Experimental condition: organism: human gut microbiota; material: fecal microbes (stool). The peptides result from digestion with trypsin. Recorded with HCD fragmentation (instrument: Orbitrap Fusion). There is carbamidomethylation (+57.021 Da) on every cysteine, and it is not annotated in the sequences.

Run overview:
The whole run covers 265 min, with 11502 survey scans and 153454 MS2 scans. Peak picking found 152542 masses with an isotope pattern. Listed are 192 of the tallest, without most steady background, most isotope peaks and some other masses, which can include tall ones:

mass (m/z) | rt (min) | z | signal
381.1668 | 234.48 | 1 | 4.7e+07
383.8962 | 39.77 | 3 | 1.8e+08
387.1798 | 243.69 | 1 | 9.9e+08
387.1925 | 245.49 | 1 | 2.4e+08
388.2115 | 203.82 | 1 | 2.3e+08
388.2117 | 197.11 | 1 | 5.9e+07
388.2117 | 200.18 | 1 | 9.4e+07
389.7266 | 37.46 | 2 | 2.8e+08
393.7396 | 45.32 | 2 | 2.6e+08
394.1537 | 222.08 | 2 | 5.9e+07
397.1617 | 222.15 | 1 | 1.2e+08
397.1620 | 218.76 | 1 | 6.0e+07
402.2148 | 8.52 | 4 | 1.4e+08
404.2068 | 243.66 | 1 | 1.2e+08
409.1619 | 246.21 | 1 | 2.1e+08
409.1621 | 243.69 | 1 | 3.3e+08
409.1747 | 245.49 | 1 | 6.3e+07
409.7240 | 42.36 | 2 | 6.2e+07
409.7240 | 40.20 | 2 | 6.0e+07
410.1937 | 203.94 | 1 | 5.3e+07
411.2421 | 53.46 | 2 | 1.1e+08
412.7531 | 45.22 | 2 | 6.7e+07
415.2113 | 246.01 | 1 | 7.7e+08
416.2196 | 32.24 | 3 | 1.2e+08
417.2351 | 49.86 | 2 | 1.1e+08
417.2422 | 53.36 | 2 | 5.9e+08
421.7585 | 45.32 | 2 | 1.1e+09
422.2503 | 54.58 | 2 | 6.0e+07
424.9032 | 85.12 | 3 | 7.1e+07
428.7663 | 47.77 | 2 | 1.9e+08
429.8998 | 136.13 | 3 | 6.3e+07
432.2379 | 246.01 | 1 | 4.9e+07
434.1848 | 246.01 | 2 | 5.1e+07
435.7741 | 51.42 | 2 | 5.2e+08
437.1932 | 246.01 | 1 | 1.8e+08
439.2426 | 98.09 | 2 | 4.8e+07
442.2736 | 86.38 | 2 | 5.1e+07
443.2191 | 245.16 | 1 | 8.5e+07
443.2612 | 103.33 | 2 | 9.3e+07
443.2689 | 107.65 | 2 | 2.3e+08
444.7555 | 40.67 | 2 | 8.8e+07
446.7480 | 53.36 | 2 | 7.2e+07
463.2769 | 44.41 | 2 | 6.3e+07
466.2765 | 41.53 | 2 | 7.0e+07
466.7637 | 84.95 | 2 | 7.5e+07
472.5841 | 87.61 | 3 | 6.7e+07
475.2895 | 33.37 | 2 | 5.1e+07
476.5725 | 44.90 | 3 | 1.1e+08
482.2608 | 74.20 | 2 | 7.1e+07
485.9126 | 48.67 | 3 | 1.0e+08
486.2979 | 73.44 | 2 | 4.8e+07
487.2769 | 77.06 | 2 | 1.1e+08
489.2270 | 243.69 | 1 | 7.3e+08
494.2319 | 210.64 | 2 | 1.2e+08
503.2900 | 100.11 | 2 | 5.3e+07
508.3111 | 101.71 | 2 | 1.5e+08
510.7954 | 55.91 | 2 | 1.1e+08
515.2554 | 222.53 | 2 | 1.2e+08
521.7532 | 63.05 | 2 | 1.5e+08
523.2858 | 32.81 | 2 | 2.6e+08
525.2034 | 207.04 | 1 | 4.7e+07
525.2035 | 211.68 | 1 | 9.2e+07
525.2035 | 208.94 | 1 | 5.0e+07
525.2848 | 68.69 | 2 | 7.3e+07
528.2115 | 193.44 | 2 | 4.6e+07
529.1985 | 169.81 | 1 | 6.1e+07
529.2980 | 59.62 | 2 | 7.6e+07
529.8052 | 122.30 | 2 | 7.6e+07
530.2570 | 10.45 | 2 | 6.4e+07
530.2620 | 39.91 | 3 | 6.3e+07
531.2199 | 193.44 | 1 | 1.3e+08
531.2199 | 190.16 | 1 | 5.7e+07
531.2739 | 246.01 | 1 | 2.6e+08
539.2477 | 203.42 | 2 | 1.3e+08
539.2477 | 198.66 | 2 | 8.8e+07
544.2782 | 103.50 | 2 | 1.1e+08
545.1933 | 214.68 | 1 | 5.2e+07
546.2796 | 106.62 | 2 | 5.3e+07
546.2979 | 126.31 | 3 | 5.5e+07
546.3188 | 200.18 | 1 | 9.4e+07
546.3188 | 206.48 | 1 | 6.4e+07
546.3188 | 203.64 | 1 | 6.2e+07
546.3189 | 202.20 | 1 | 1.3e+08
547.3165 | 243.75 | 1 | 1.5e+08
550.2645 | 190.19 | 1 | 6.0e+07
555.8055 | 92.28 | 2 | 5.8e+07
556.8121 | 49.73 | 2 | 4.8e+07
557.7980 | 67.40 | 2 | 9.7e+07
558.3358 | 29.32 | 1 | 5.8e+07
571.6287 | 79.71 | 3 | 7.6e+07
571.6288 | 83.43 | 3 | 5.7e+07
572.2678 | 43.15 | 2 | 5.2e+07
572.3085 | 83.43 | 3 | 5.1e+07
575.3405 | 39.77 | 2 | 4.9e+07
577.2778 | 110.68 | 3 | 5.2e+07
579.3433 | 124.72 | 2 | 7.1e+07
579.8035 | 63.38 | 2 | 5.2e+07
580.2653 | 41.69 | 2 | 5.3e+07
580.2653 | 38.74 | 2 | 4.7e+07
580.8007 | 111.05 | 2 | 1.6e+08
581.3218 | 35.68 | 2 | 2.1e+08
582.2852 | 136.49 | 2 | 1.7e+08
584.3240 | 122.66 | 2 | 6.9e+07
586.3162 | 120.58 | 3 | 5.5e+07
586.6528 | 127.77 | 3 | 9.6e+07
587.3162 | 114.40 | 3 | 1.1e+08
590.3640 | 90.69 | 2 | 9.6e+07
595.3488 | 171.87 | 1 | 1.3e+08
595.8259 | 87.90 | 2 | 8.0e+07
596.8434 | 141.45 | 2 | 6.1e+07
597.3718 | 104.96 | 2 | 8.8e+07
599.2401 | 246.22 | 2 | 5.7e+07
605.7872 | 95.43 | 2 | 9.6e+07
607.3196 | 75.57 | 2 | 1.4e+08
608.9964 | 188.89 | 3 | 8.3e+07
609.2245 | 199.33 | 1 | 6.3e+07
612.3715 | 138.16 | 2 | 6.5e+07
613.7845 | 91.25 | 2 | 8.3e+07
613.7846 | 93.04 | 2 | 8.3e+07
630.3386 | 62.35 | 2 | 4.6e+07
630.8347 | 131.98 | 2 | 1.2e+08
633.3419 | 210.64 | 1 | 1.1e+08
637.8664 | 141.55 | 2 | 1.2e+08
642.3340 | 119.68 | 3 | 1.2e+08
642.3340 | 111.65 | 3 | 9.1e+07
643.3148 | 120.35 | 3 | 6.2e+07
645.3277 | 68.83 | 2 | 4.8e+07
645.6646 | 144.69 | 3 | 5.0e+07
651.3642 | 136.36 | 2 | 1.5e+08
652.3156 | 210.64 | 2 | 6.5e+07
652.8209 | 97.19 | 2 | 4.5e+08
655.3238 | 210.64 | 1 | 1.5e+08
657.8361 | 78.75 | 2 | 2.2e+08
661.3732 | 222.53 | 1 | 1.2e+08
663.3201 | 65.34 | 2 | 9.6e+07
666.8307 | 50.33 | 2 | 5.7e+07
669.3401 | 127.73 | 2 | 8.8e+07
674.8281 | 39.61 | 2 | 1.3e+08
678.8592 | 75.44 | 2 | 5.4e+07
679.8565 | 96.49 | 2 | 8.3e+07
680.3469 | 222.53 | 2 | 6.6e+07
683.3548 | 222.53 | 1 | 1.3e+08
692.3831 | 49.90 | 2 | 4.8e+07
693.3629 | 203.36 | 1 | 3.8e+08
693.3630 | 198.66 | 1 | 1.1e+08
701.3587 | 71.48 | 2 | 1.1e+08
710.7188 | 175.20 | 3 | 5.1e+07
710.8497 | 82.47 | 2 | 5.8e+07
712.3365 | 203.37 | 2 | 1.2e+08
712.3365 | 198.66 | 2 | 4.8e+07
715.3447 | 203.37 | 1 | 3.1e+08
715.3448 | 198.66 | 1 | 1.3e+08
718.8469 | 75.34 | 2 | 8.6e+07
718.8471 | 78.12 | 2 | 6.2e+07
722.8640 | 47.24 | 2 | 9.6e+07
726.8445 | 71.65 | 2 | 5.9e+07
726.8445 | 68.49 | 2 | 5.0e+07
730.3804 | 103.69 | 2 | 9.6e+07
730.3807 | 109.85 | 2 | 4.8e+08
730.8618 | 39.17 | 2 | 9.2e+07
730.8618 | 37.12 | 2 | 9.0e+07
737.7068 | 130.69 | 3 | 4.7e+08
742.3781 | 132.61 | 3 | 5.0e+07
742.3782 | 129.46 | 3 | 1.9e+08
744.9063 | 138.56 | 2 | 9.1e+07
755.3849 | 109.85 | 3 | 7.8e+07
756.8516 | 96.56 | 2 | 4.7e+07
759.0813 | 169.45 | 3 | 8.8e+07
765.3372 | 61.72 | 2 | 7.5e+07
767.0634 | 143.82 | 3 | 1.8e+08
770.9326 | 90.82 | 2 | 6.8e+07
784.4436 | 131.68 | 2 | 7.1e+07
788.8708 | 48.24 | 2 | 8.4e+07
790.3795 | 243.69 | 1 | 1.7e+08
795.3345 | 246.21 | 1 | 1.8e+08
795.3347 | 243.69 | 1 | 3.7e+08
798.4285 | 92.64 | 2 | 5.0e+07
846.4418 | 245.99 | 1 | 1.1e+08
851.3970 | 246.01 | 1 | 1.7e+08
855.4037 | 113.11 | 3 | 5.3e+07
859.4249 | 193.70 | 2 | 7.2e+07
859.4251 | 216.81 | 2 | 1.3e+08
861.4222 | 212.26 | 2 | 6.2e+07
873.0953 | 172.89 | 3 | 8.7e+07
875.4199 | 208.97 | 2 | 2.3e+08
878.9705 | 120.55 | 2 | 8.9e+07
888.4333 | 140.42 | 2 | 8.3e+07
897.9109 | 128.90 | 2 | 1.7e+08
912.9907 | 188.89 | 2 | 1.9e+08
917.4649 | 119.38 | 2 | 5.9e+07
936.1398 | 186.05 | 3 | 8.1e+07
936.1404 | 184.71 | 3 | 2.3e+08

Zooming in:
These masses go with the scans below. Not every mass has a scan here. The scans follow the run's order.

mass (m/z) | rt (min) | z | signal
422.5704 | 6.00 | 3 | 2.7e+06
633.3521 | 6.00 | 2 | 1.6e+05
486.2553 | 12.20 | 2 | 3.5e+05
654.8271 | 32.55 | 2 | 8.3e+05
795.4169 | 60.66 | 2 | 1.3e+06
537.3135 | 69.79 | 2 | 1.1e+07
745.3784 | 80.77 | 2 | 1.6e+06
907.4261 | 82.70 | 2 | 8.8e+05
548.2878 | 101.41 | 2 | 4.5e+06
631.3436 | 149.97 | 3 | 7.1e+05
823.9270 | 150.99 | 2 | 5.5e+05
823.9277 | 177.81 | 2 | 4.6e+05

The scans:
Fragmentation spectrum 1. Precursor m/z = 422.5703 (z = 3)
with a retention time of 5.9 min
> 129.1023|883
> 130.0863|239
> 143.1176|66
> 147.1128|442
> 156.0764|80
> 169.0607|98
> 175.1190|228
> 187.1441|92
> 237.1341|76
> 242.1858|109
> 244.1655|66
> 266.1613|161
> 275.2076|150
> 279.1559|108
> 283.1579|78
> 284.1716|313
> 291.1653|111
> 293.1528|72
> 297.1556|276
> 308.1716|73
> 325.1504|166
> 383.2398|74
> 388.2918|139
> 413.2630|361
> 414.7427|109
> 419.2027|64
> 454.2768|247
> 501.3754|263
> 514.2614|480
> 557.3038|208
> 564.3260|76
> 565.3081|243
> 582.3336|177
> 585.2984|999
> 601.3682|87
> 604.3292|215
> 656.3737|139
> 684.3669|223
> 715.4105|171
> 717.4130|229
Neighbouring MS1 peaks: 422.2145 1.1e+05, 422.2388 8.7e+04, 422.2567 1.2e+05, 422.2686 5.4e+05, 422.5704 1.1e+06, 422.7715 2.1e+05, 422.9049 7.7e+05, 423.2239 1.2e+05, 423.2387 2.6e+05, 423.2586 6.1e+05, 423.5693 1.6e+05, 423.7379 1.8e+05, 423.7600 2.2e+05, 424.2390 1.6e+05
Annotated peaks:
ion	m/z
y1-18	129.1023
y1-17	130.0863
y1	147.1128
internal VH	237.1341
y2-18	266.1613
y5-17^2+	283.1579
y2	284.1716
b5^2+	293.1528
internal AVH	308.1716
y3	383.2398
y4	454.2768
b4	514.2614
a5	557.3038
y5-17	565.3081
y5	582.3336
b5	585.2984
a6	656.3737
b6	684.3669
Proposed peptides: {"VREEAVQAVHK": "99%"}

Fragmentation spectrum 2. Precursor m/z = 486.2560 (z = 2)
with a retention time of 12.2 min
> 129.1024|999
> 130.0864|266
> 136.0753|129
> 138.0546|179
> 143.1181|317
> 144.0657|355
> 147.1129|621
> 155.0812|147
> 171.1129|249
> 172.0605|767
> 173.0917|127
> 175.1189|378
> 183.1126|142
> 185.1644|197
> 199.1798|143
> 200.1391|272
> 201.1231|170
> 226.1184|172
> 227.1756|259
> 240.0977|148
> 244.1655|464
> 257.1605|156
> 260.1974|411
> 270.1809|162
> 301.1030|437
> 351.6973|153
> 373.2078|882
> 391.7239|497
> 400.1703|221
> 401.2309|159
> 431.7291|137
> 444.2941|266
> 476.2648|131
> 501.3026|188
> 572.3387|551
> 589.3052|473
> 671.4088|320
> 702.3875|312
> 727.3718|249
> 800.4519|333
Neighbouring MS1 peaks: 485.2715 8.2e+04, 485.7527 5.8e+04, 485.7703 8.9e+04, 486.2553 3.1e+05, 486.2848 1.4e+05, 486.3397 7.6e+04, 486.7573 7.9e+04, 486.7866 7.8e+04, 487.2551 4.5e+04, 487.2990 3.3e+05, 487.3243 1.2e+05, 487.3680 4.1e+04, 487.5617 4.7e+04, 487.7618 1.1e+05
Annotated peaks:
ion	m/z
y1-18	129.1024
y1-17	130.0864
a1	144.0657
y1	147.1129
b1	172.0605
y2	244.1655
b2	301.1030
y7-18^2+	391.7239
b3	400.1703
y5	572.3387
y6	671.4088
y7	800.4519
Proposed peptides: {"[Acetyl]-EEVLTNPK": "99%"}

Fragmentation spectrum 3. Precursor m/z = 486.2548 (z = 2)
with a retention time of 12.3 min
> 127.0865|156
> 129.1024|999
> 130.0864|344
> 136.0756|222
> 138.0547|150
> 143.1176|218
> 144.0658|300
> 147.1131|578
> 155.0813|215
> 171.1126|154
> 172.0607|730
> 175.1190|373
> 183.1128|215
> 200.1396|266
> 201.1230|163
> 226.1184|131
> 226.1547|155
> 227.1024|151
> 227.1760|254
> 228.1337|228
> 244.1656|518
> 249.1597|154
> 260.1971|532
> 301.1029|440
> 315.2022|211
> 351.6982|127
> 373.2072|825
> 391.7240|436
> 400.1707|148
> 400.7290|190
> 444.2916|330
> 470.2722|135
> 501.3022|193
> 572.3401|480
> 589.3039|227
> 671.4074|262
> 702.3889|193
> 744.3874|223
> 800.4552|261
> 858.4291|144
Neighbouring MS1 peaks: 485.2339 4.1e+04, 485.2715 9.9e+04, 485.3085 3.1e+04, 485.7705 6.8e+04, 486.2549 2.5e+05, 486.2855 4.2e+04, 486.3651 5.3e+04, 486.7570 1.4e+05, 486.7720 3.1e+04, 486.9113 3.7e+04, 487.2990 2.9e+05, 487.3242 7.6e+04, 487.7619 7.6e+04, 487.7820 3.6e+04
The same precursor as scan 2 and at about the same time. Recurring here: scan 2's b1, b2, b3, y1, y2, y5, y6 and y7.
Annotated peaks:
ion	m/z
y1-18	129.1024
y1-17	130.0864
a1	144.0658
y1	147.1131
b1	172.0607
y2-18	226.1547
y2	244.1656
b2	301.1029
y7-18^2+	391.7240
b3	400.1707
y7^2+	400.7290
y5	572.3401
y6	671.4074
y7	800.4552
Proposed peptides: {"[Acetyl]-EEVLTNPK": "98%"}

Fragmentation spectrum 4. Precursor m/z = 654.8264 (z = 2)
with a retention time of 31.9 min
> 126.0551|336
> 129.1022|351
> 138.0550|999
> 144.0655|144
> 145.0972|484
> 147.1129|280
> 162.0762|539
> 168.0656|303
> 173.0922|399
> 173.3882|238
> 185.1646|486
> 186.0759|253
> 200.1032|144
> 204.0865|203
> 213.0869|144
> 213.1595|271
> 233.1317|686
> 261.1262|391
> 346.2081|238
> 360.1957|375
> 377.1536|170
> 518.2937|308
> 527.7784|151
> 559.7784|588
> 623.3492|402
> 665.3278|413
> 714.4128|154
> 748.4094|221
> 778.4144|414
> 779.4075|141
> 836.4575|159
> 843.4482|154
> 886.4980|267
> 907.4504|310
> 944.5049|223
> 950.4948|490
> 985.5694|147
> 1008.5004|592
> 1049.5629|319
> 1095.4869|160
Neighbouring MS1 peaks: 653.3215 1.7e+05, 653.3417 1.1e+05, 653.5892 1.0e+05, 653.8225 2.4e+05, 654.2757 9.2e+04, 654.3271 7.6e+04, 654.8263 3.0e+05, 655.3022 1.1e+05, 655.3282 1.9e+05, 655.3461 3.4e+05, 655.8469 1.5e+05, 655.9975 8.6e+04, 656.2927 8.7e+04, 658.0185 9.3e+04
Annotated peaks:
ion	m/z
y1-18	129.1022
a2	145.0972
y1	147.1129
b2	173.0922
y3	346.2081
y5	518.2937
y10-18^2+	559.7784
y6	665.3278
y7-64	714.4128
y7	778.4144
y8	907.4504
y9-64	944.5049
y9	1008.5004
Proposed peptides: {"TAQTELM[Oxidation]TAAQK": "99%"}

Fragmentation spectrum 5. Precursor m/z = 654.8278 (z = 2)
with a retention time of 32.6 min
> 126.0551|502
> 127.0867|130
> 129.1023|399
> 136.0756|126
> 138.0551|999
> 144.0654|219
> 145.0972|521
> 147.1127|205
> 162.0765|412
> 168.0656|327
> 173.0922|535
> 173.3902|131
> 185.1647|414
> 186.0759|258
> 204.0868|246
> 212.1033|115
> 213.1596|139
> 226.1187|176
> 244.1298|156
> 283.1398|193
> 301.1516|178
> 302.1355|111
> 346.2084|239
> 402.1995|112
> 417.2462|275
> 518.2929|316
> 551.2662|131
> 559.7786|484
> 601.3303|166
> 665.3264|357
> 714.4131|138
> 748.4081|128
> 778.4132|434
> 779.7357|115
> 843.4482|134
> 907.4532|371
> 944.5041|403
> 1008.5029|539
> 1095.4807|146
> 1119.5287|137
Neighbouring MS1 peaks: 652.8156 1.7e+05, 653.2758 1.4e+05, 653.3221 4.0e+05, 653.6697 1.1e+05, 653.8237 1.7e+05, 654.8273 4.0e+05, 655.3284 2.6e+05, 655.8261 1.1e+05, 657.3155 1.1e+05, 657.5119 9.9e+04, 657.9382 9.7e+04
The same precursor as scan 4. Recurring here: that scan's b2, y1, y3, y5, y6, y7, y8 and y9.
Annotated peaks:
ion	m/z
y1-18	129.1023
a2	145.0972
y1	147.1127
b2	173.0922
internal TAA-18	226.1187
internal TAA	244.1298
b3-18	283.1398
b3	301.1516
y3	346.2084
b4	402.1995
y4	417.2462
y5	518.2929
y10-18^2+	559.7786
y6-64	601.3303
y6	665.3264
y7-64	714.4131
y7	778.4132
y8	907.4532
y9-64	944.5041
y9	1008.5029
y10-17	1119.5287
Proposed peptides: {"TAQTELM[Oxidation]TAAQK": "99%"}

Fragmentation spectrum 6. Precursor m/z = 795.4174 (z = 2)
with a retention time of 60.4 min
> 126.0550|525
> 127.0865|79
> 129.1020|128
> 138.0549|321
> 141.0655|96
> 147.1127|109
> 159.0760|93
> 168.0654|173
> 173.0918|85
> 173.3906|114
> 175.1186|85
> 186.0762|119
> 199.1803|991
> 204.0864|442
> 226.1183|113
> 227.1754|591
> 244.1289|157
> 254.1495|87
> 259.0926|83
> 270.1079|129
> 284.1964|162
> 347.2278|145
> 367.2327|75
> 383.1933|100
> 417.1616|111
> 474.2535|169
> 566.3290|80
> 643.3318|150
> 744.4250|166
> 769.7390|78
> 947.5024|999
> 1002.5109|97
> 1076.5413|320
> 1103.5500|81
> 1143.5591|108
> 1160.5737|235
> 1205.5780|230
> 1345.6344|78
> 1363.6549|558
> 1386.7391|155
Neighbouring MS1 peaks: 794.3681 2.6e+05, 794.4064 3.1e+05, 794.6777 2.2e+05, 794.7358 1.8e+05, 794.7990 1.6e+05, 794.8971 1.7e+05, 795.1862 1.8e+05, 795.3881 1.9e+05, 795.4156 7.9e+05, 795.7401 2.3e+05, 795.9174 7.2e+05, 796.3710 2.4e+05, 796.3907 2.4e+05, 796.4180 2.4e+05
Annotated peaks:
ion	m/z
y1-18	129.1020
internal GT-18	141.0655
y1	147.1127
internal GT	159.0760
a2	199.1803
b2	227.1754
internal EE	259.0926
b3	284.1964
y3	347.2278
b4-18	367.2327
internal GTEE	417.1616
y7^2+	474.2535
b6	643.3318
y7	947.5024
y8	1076.5413
y9	1205.5780
y11-18	1345.6344
y11	1363.6549
Proposed peptides: {"ILGTEEPSN[HexNAc]VTVK": "65%", "ILGTEEPS[HexNAc]NVTVK": "20%"}

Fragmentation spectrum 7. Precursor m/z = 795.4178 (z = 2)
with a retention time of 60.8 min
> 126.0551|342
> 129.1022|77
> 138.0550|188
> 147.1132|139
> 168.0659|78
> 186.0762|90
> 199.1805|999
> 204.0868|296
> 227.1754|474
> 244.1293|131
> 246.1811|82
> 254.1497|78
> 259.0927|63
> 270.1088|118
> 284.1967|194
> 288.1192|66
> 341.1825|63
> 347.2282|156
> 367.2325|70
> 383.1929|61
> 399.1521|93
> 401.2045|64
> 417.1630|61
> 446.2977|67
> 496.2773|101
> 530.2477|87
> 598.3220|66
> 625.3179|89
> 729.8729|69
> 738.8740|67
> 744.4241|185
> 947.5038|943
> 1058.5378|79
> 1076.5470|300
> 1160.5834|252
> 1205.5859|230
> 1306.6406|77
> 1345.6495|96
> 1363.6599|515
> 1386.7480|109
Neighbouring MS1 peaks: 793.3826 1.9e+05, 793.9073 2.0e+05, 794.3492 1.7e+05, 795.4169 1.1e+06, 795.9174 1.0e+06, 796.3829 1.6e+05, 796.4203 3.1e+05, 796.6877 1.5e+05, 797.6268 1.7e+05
Annotated peaks:
ion	m/z
y1-18	129.1022
y1	147.1132
a2	199.1805
b2	227.1754
y2	246.1811
internal EE	259.0927
internal GTE-18	270.1088
b3	284.1967
internal GTE	288.1192
y3	347.2282
b4-18	367.2325
internal LGTE	401.2045
internal GTEE	417.1630
y4	446.2977
b5-18	496.2773
b6-18	625.3179
y12-18^2+	729.8729
y12^2+	738.8740
y7	947.5038
y8-18	1058.5378
y8	1076.5470
y9	1205.5859
y10	1306.6406
y11-18	1345.6495
y11	1363.6599
Proposed peptides: {"ILGTEEPSN[HexNAc]VTVK": "70%", "ILGTEEPS[HexNAc]NVTVK": "20%"}

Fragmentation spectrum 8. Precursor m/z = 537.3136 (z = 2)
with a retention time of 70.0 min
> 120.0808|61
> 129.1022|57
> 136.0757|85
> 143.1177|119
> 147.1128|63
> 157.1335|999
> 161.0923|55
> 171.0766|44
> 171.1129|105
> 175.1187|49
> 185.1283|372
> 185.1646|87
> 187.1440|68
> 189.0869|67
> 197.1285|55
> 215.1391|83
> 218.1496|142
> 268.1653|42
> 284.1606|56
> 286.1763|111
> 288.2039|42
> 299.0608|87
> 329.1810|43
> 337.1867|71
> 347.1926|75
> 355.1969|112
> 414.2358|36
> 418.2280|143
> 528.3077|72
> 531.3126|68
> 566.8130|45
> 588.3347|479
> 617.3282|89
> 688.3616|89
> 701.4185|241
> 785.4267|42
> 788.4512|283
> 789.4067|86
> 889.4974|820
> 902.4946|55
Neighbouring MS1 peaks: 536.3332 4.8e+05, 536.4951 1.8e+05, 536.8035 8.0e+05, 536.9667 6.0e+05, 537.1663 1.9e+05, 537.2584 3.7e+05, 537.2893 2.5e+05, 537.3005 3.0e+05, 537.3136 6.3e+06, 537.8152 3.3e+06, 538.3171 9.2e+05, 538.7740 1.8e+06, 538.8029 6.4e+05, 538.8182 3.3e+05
Annotated peaks:
ion	m/z
y1-18	129.1022
internal LG-28	143.1177
y1	147.1128
a2	157.1335
internal TS-28	161.0923
internal TS-18	171.0766
internal LG	171.1129
b2	185.1283
internal IT-28	187.1440
internal TS	189.0869
internal IT-18	197.1285
internal IT	215.1391
y2	218.1496
b3-18	268.1653
b3	286.1763
y3-18	329.1810
y3	347.1926
b4-18	355.1969
y4	418.2280
prec-18^2+	528.3077
y5	531.3126
y6	588.3347
y7	701.4185
y8	788.4512
y9	889.4974
Proposed peptides: {"AITSLGLAEAK": "99%"}

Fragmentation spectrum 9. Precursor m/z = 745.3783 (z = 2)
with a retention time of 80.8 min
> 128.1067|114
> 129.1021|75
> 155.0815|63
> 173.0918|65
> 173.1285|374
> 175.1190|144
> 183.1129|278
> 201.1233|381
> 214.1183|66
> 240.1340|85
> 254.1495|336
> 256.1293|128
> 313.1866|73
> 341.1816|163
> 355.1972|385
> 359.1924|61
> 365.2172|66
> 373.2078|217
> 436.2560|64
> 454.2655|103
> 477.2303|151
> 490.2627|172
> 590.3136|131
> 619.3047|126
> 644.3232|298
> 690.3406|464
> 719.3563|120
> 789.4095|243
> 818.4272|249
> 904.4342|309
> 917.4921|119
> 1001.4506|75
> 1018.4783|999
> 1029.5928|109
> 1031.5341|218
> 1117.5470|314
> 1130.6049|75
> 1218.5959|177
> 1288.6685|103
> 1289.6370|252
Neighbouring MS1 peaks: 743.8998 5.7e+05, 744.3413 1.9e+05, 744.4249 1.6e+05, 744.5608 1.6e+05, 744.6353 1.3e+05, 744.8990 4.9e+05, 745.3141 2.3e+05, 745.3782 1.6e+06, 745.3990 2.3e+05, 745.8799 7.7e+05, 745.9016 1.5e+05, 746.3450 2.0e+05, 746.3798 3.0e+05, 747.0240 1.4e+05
Annotated peaks:
ion	m/z
internal TA-18	155.0815
internal TA	173.0918
a2	173.1285
y1	175.1190
b2-18	183.1129
b2	201.1233
internal VN	214.1183
b3-18	254.1495
b4-18	355.1972
b4	373.2078
b5-18	454.2655
y4	490.2627
y5	619.3047
y6	690.3406
y7	789.4095
y8	904.4342
y9-17	1001.4506
y9	1018.4783
y10	1117.5470
y11	1218.5959
y12	1289.6370
Proposed peptides: {"VTATVNDVAESVER": "99%"}

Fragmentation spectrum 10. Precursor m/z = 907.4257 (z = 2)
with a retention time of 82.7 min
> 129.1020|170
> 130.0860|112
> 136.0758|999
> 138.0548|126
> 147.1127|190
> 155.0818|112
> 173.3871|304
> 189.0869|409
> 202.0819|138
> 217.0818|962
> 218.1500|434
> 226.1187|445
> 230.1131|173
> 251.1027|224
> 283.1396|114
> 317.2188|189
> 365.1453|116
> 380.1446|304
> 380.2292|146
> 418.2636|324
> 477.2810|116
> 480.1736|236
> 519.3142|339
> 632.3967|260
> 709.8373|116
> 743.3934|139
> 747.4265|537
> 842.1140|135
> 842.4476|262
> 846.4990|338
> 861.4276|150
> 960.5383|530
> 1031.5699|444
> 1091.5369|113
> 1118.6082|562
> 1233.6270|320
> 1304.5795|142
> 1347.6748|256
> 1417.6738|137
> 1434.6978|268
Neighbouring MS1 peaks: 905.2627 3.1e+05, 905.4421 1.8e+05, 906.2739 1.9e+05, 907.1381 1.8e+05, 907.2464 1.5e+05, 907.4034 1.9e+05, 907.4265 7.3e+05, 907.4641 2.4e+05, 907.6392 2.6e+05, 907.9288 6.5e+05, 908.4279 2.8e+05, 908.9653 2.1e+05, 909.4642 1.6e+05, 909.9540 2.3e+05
Annotated peaks:
ion	m/z
y1-18	129.1020
y1-17	130.0860
immonium Y	136.0758
y1	147.1127
a2	189.0869
internal SN	202.0819
b2	217.0818
y2	218.1500
internal YS	251.1027
y3	317.2188
internal YSN	365.1453
b3	380.1446
y4	418.2636
internal YSND	480.1736
y5	519.3142
y6	632.3967
y7	747.4265
y8	846.4990
y9	960.5383
y10	1031.5699
y11	1118.6082
y12	1233.6270
y13	1347.6748
y14-17	1417.6738
y14	1434.6978
Proposed peptides: {"SEYSNDSANVDLTTVAK": "99%"}

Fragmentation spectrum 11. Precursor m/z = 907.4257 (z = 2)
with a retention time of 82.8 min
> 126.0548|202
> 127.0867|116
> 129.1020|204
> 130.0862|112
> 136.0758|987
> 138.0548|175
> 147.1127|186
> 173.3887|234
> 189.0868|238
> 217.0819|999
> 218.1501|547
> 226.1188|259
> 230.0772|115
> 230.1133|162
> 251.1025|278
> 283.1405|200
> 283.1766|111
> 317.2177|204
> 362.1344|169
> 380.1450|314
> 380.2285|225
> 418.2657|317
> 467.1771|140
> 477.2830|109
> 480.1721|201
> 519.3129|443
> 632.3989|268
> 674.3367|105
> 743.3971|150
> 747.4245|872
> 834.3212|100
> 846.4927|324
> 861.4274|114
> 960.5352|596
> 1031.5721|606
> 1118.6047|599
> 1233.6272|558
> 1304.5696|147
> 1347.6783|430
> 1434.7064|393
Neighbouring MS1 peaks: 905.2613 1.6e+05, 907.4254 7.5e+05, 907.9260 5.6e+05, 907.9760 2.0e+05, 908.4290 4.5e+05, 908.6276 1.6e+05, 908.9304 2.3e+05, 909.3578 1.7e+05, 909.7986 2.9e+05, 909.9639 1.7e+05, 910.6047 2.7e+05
Same precursor as scan 10 and at about the same time. Shared peaks include that scan's y7, y8, y9, y10, y11, y12, y13 and y14.
Annotated peaks:
ion	m/z
y1-18	129.1020
y1-17	130.0862
immonium Y	136.0758
y1	147.1127
a2	189.0868
b2	217.0819
y2	218.1501
internal ND	230.0772
internal YS	251.1025
y3	317.2177
b3-18	362.1344
b3	380.1450
y4	418.2657
b4	467.1771
internal YSND	480.1721
y5	519.3129
y6	632.3989
y13^2+	674.3367
y7	747.4245
y8	846.4927
y9	960.5352
y10	1031.5721
y11	1118.6047
y12	1233.6272
y13	1347.6783
y14	1434.7064
Proposed peptides: {"SEYSNDSANVDLTTVAK": "99%"}

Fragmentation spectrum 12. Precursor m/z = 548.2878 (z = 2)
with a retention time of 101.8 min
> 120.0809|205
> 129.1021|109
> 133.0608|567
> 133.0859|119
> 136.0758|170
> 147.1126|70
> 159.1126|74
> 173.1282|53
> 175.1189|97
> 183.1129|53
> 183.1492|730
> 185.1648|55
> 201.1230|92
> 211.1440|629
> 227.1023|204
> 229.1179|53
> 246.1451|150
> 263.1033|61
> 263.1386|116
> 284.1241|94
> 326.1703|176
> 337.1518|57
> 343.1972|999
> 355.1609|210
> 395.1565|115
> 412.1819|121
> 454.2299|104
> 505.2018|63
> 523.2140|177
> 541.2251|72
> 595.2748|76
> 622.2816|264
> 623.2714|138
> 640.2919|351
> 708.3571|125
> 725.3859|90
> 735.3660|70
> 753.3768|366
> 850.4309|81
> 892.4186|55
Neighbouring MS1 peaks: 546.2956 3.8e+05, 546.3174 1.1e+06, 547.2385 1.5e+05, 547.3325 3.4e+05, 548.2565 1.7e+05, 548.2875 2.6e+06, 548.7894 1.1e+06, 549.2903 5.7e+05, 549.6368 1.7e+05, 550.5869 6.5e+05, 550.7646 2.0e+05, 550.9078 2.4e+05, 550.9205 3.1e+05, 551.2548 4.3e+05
Annotated peaks:
ion	m/z
y1	133.0608
internal IP-28	183.1492
internal IP	211.1440
internal PE	227.1023
y2-17	229.1179
y2	246.1451
b3	284.1241
y3-17	326.1703
internal PEQ-18	337.1518
y3	343.1972
internal PEQ	355.1609
b4-18	395.1565
internal GPEQ	412.1819
internal PEQV	454.2299
b5-18	523.2140
b5	541.2251
b6-18	622.2816
b6-17	623.2714
b6	640.2919
a7	725.3859
b7-18	735.3660
b7	753.3768
b8	850.4309
Proposed peptides: {"EGPEQVIPIN": "99%"}

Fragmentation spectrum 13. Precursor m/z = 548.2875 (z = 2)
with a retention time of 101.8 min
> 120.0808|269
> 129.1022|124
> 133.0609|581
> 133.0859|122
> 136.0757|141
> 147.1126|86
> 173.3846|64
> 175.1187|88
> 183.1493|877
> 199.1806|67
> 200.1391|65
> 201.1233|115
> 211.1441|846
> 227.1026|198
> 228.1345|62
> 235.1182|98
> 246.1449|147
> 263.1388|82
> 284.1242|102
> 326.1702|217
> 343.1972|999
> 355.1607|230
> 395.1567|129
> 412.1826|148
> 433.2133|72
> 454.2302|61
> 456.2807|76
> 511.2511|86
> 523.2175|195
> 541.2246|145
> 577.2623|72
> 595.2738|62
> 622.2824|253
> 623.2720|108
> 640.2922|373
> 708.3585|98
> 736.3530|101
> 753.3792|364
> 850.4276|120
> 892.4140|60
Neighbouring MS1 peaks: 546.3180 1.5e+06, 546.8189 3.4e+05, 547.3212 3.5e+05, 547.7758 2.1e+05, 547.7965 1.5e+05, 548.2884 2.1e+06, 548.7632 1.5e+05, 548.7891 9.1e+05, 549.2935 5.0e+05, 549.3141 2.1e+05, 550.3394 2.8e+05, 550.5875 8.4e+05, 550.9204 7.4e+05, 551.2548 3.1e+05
The same precursor as scan 12 and at about the same time. Recurring here: that scan's b3, b5, b6, b7, b8, y1, y2 and y3.
Annotated peaks:
ion	m/z
y1	133.0609
internal IP-28	183.1493
internal IP	211.1441
internal PE	227.1026
y2-18	228.1345
y2	246.1449
b3	284.1242
y3-17	326.1702
y3	343.1972
internal PEQ	355.1607
b4-18	395.1567
internal GPEQ	412.1826
internal PEQV	454.2302
y4	456.2807
b5-18	523.2175
b5	541.2246
b6-18	622.2824
b6-17	623.2720
b6	640.2922
b7-17	736.3530
b7	753.3792
b8	850.4276
Proposed peptides: {"EGPEQVIPIN": "99%"}

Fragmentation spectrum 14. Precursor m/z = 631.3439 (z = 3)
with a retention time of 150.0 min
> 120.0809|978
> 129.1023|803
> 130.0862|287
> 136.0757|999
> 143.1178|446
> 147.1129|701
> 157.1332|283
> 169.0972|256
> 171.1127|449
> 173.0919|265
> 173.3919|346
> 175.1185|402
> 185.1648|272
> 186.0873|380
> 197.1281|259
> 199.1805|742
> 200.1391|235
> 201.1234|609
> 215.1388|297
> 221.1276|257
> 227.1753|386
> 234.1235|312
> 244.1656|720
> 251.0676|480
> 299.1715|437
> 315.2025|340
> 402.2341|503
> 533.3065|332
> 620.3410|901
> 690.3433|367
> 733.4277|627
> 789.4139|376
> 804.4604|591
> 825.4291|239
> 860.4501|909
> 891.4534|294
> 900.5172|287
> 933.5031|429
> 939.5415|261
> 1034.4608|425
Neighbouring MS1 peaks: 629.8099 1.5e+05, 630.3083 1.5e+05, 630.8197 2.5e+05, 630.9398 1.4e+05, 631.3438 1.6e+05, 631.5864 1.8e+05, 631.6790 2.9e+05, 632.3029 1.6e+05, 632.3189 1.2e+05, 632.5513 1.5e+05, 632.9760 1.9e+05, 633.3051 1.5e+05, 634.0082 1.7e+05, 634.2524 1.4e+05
Annotated peaks:
ion	m/z
immonium F	120.0809
y1-18	129.1023
y1-17	130.0862
a2	143.1178
y1	147.1129
internal AP	169.0972
b2	171.1127
internal LS	201.1234
y2	244.1656
y3	315.2025
y5	533.3065
y6	620.3410
b6	690.3433
y7	733.4277
b7	789.4139
y8	804.4604
b8	860.4501
y9	933.5031
Proposed peptides: {"VAEDKFVAVEALSFAAPK": "99%"}

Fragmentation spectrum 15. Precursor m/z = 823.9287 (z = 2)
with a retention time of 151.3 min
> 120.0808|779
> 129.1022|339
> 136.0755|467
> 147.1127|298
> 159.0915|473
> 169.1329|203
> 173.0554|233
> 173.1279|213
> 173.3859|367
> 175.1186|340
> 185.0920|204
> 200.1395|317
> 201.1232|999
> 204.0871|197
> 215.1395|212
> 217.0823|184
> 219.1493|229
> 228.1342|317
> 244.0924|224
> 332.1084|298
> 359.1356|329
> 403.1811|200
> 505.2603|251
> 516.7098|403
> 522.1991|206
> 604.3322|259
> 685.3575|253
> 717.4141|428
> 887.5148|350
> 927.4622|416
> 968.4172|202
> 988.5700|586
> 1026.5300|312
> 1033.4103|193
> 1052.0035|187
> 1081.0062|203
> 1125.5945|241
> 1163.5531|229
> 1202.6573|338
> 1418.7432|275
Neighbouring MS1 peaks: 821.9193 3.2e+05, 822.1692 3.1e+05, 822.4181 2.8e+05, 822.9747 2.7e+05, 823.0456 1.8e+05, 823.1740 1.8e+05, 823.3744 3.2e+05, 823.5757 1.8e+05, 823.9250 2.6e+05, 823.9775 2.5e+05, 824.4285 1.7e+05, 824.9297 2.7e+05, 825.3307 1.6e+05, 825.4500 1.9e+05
Annotated peaks:
ion	m/z
y1-18	129.1022
y1	147.1127
a2	201.1232
internal DTD	332.1084
y5	505.2603
y6	604.3322
y7	717.4141
y9	887.5148
y10	988.5700
y12	1202.6573
y14	1418.7432
Proposed peptides: {"DLDTDVTAVLVGSDVK": "99%"}

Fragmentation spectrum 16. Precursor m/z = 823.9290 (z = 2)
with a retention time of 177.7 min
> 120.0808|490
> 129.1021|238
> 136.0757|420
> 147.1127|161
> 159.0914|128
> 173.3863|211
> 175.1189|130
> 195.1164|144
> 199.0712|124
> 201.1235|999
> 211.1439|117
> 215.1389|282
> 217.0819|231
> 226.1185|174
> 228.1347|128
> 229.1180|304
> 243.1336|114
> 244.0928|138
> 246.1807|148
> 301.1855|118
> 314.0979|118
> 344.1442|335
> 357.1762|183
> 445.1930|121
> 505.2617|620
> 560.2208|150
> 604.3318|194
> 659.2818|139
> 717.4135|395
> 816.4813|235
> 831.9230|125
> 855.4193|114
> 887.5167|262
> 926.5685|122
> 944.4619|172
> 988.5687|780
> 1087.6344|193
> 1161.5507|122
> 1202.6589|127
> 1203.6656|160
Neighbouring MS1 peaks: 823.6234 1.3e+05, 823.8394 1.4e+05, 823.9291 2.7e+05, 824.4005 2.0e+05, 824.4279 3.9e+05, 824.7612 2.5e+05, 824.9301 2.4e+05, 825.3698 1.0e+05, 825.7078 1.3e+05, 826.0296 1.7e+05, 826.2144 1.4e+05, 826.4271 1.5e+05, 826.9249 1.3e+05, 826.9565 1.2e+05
The same precursor as scan 15, but 26 min later. The peaks in common include that scan's y1, y5, y6, y7, y9, y10 and y12.
Annotated peaks:
ion	m/z
y1-18	129.1021
y1	147.1127
internal DT-18	199.0712
a2	201.1235
internal DT	217.0819
b2	229.1180
y2	246.1807
b3	344.1442
b4	445.1930
y5	505.2617
b5	560.2208
y6	604.3318
b6	659.2818
y7	717.4135
y8	816.4813
y9	887.5167
y10	988.5687
y11	1087.6344
y12	1202.6589
y12 isotope	1203.6656
Proposed peptides: {"DLDTDVTAVLVGSDVK": "99%"}

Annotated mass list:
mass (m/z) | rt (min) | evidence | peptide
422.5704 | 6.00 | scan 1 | VREEAVQAVHK
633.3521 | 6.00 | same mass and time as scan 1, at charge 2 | VREEAVQAVHK
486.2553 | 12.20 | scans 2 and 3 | [Acetyl]-EEVLTNPK
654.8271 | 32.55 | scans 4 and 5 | TAQTELM[Oxidation]TAAQK
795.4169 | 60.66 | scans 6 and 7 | ILGTEEPSN[HexNAc]VTVK (site uncertain)
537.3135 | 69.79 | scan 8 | AITSLGLAEAK
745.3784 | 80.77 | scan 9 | VTATVNDVAESVER
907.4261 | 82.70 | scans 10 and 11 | SEYSNDSANVDLTTVAK
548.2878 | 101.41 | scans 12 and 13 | EGPEQVIPIN
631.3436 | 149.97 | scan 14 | VAEDKFVAVEALSFAAPK
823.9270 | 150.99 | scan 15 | DLDTDVTAVLVGSDVK
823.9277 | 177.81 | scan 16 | DLDTDVTAVLVGSDVK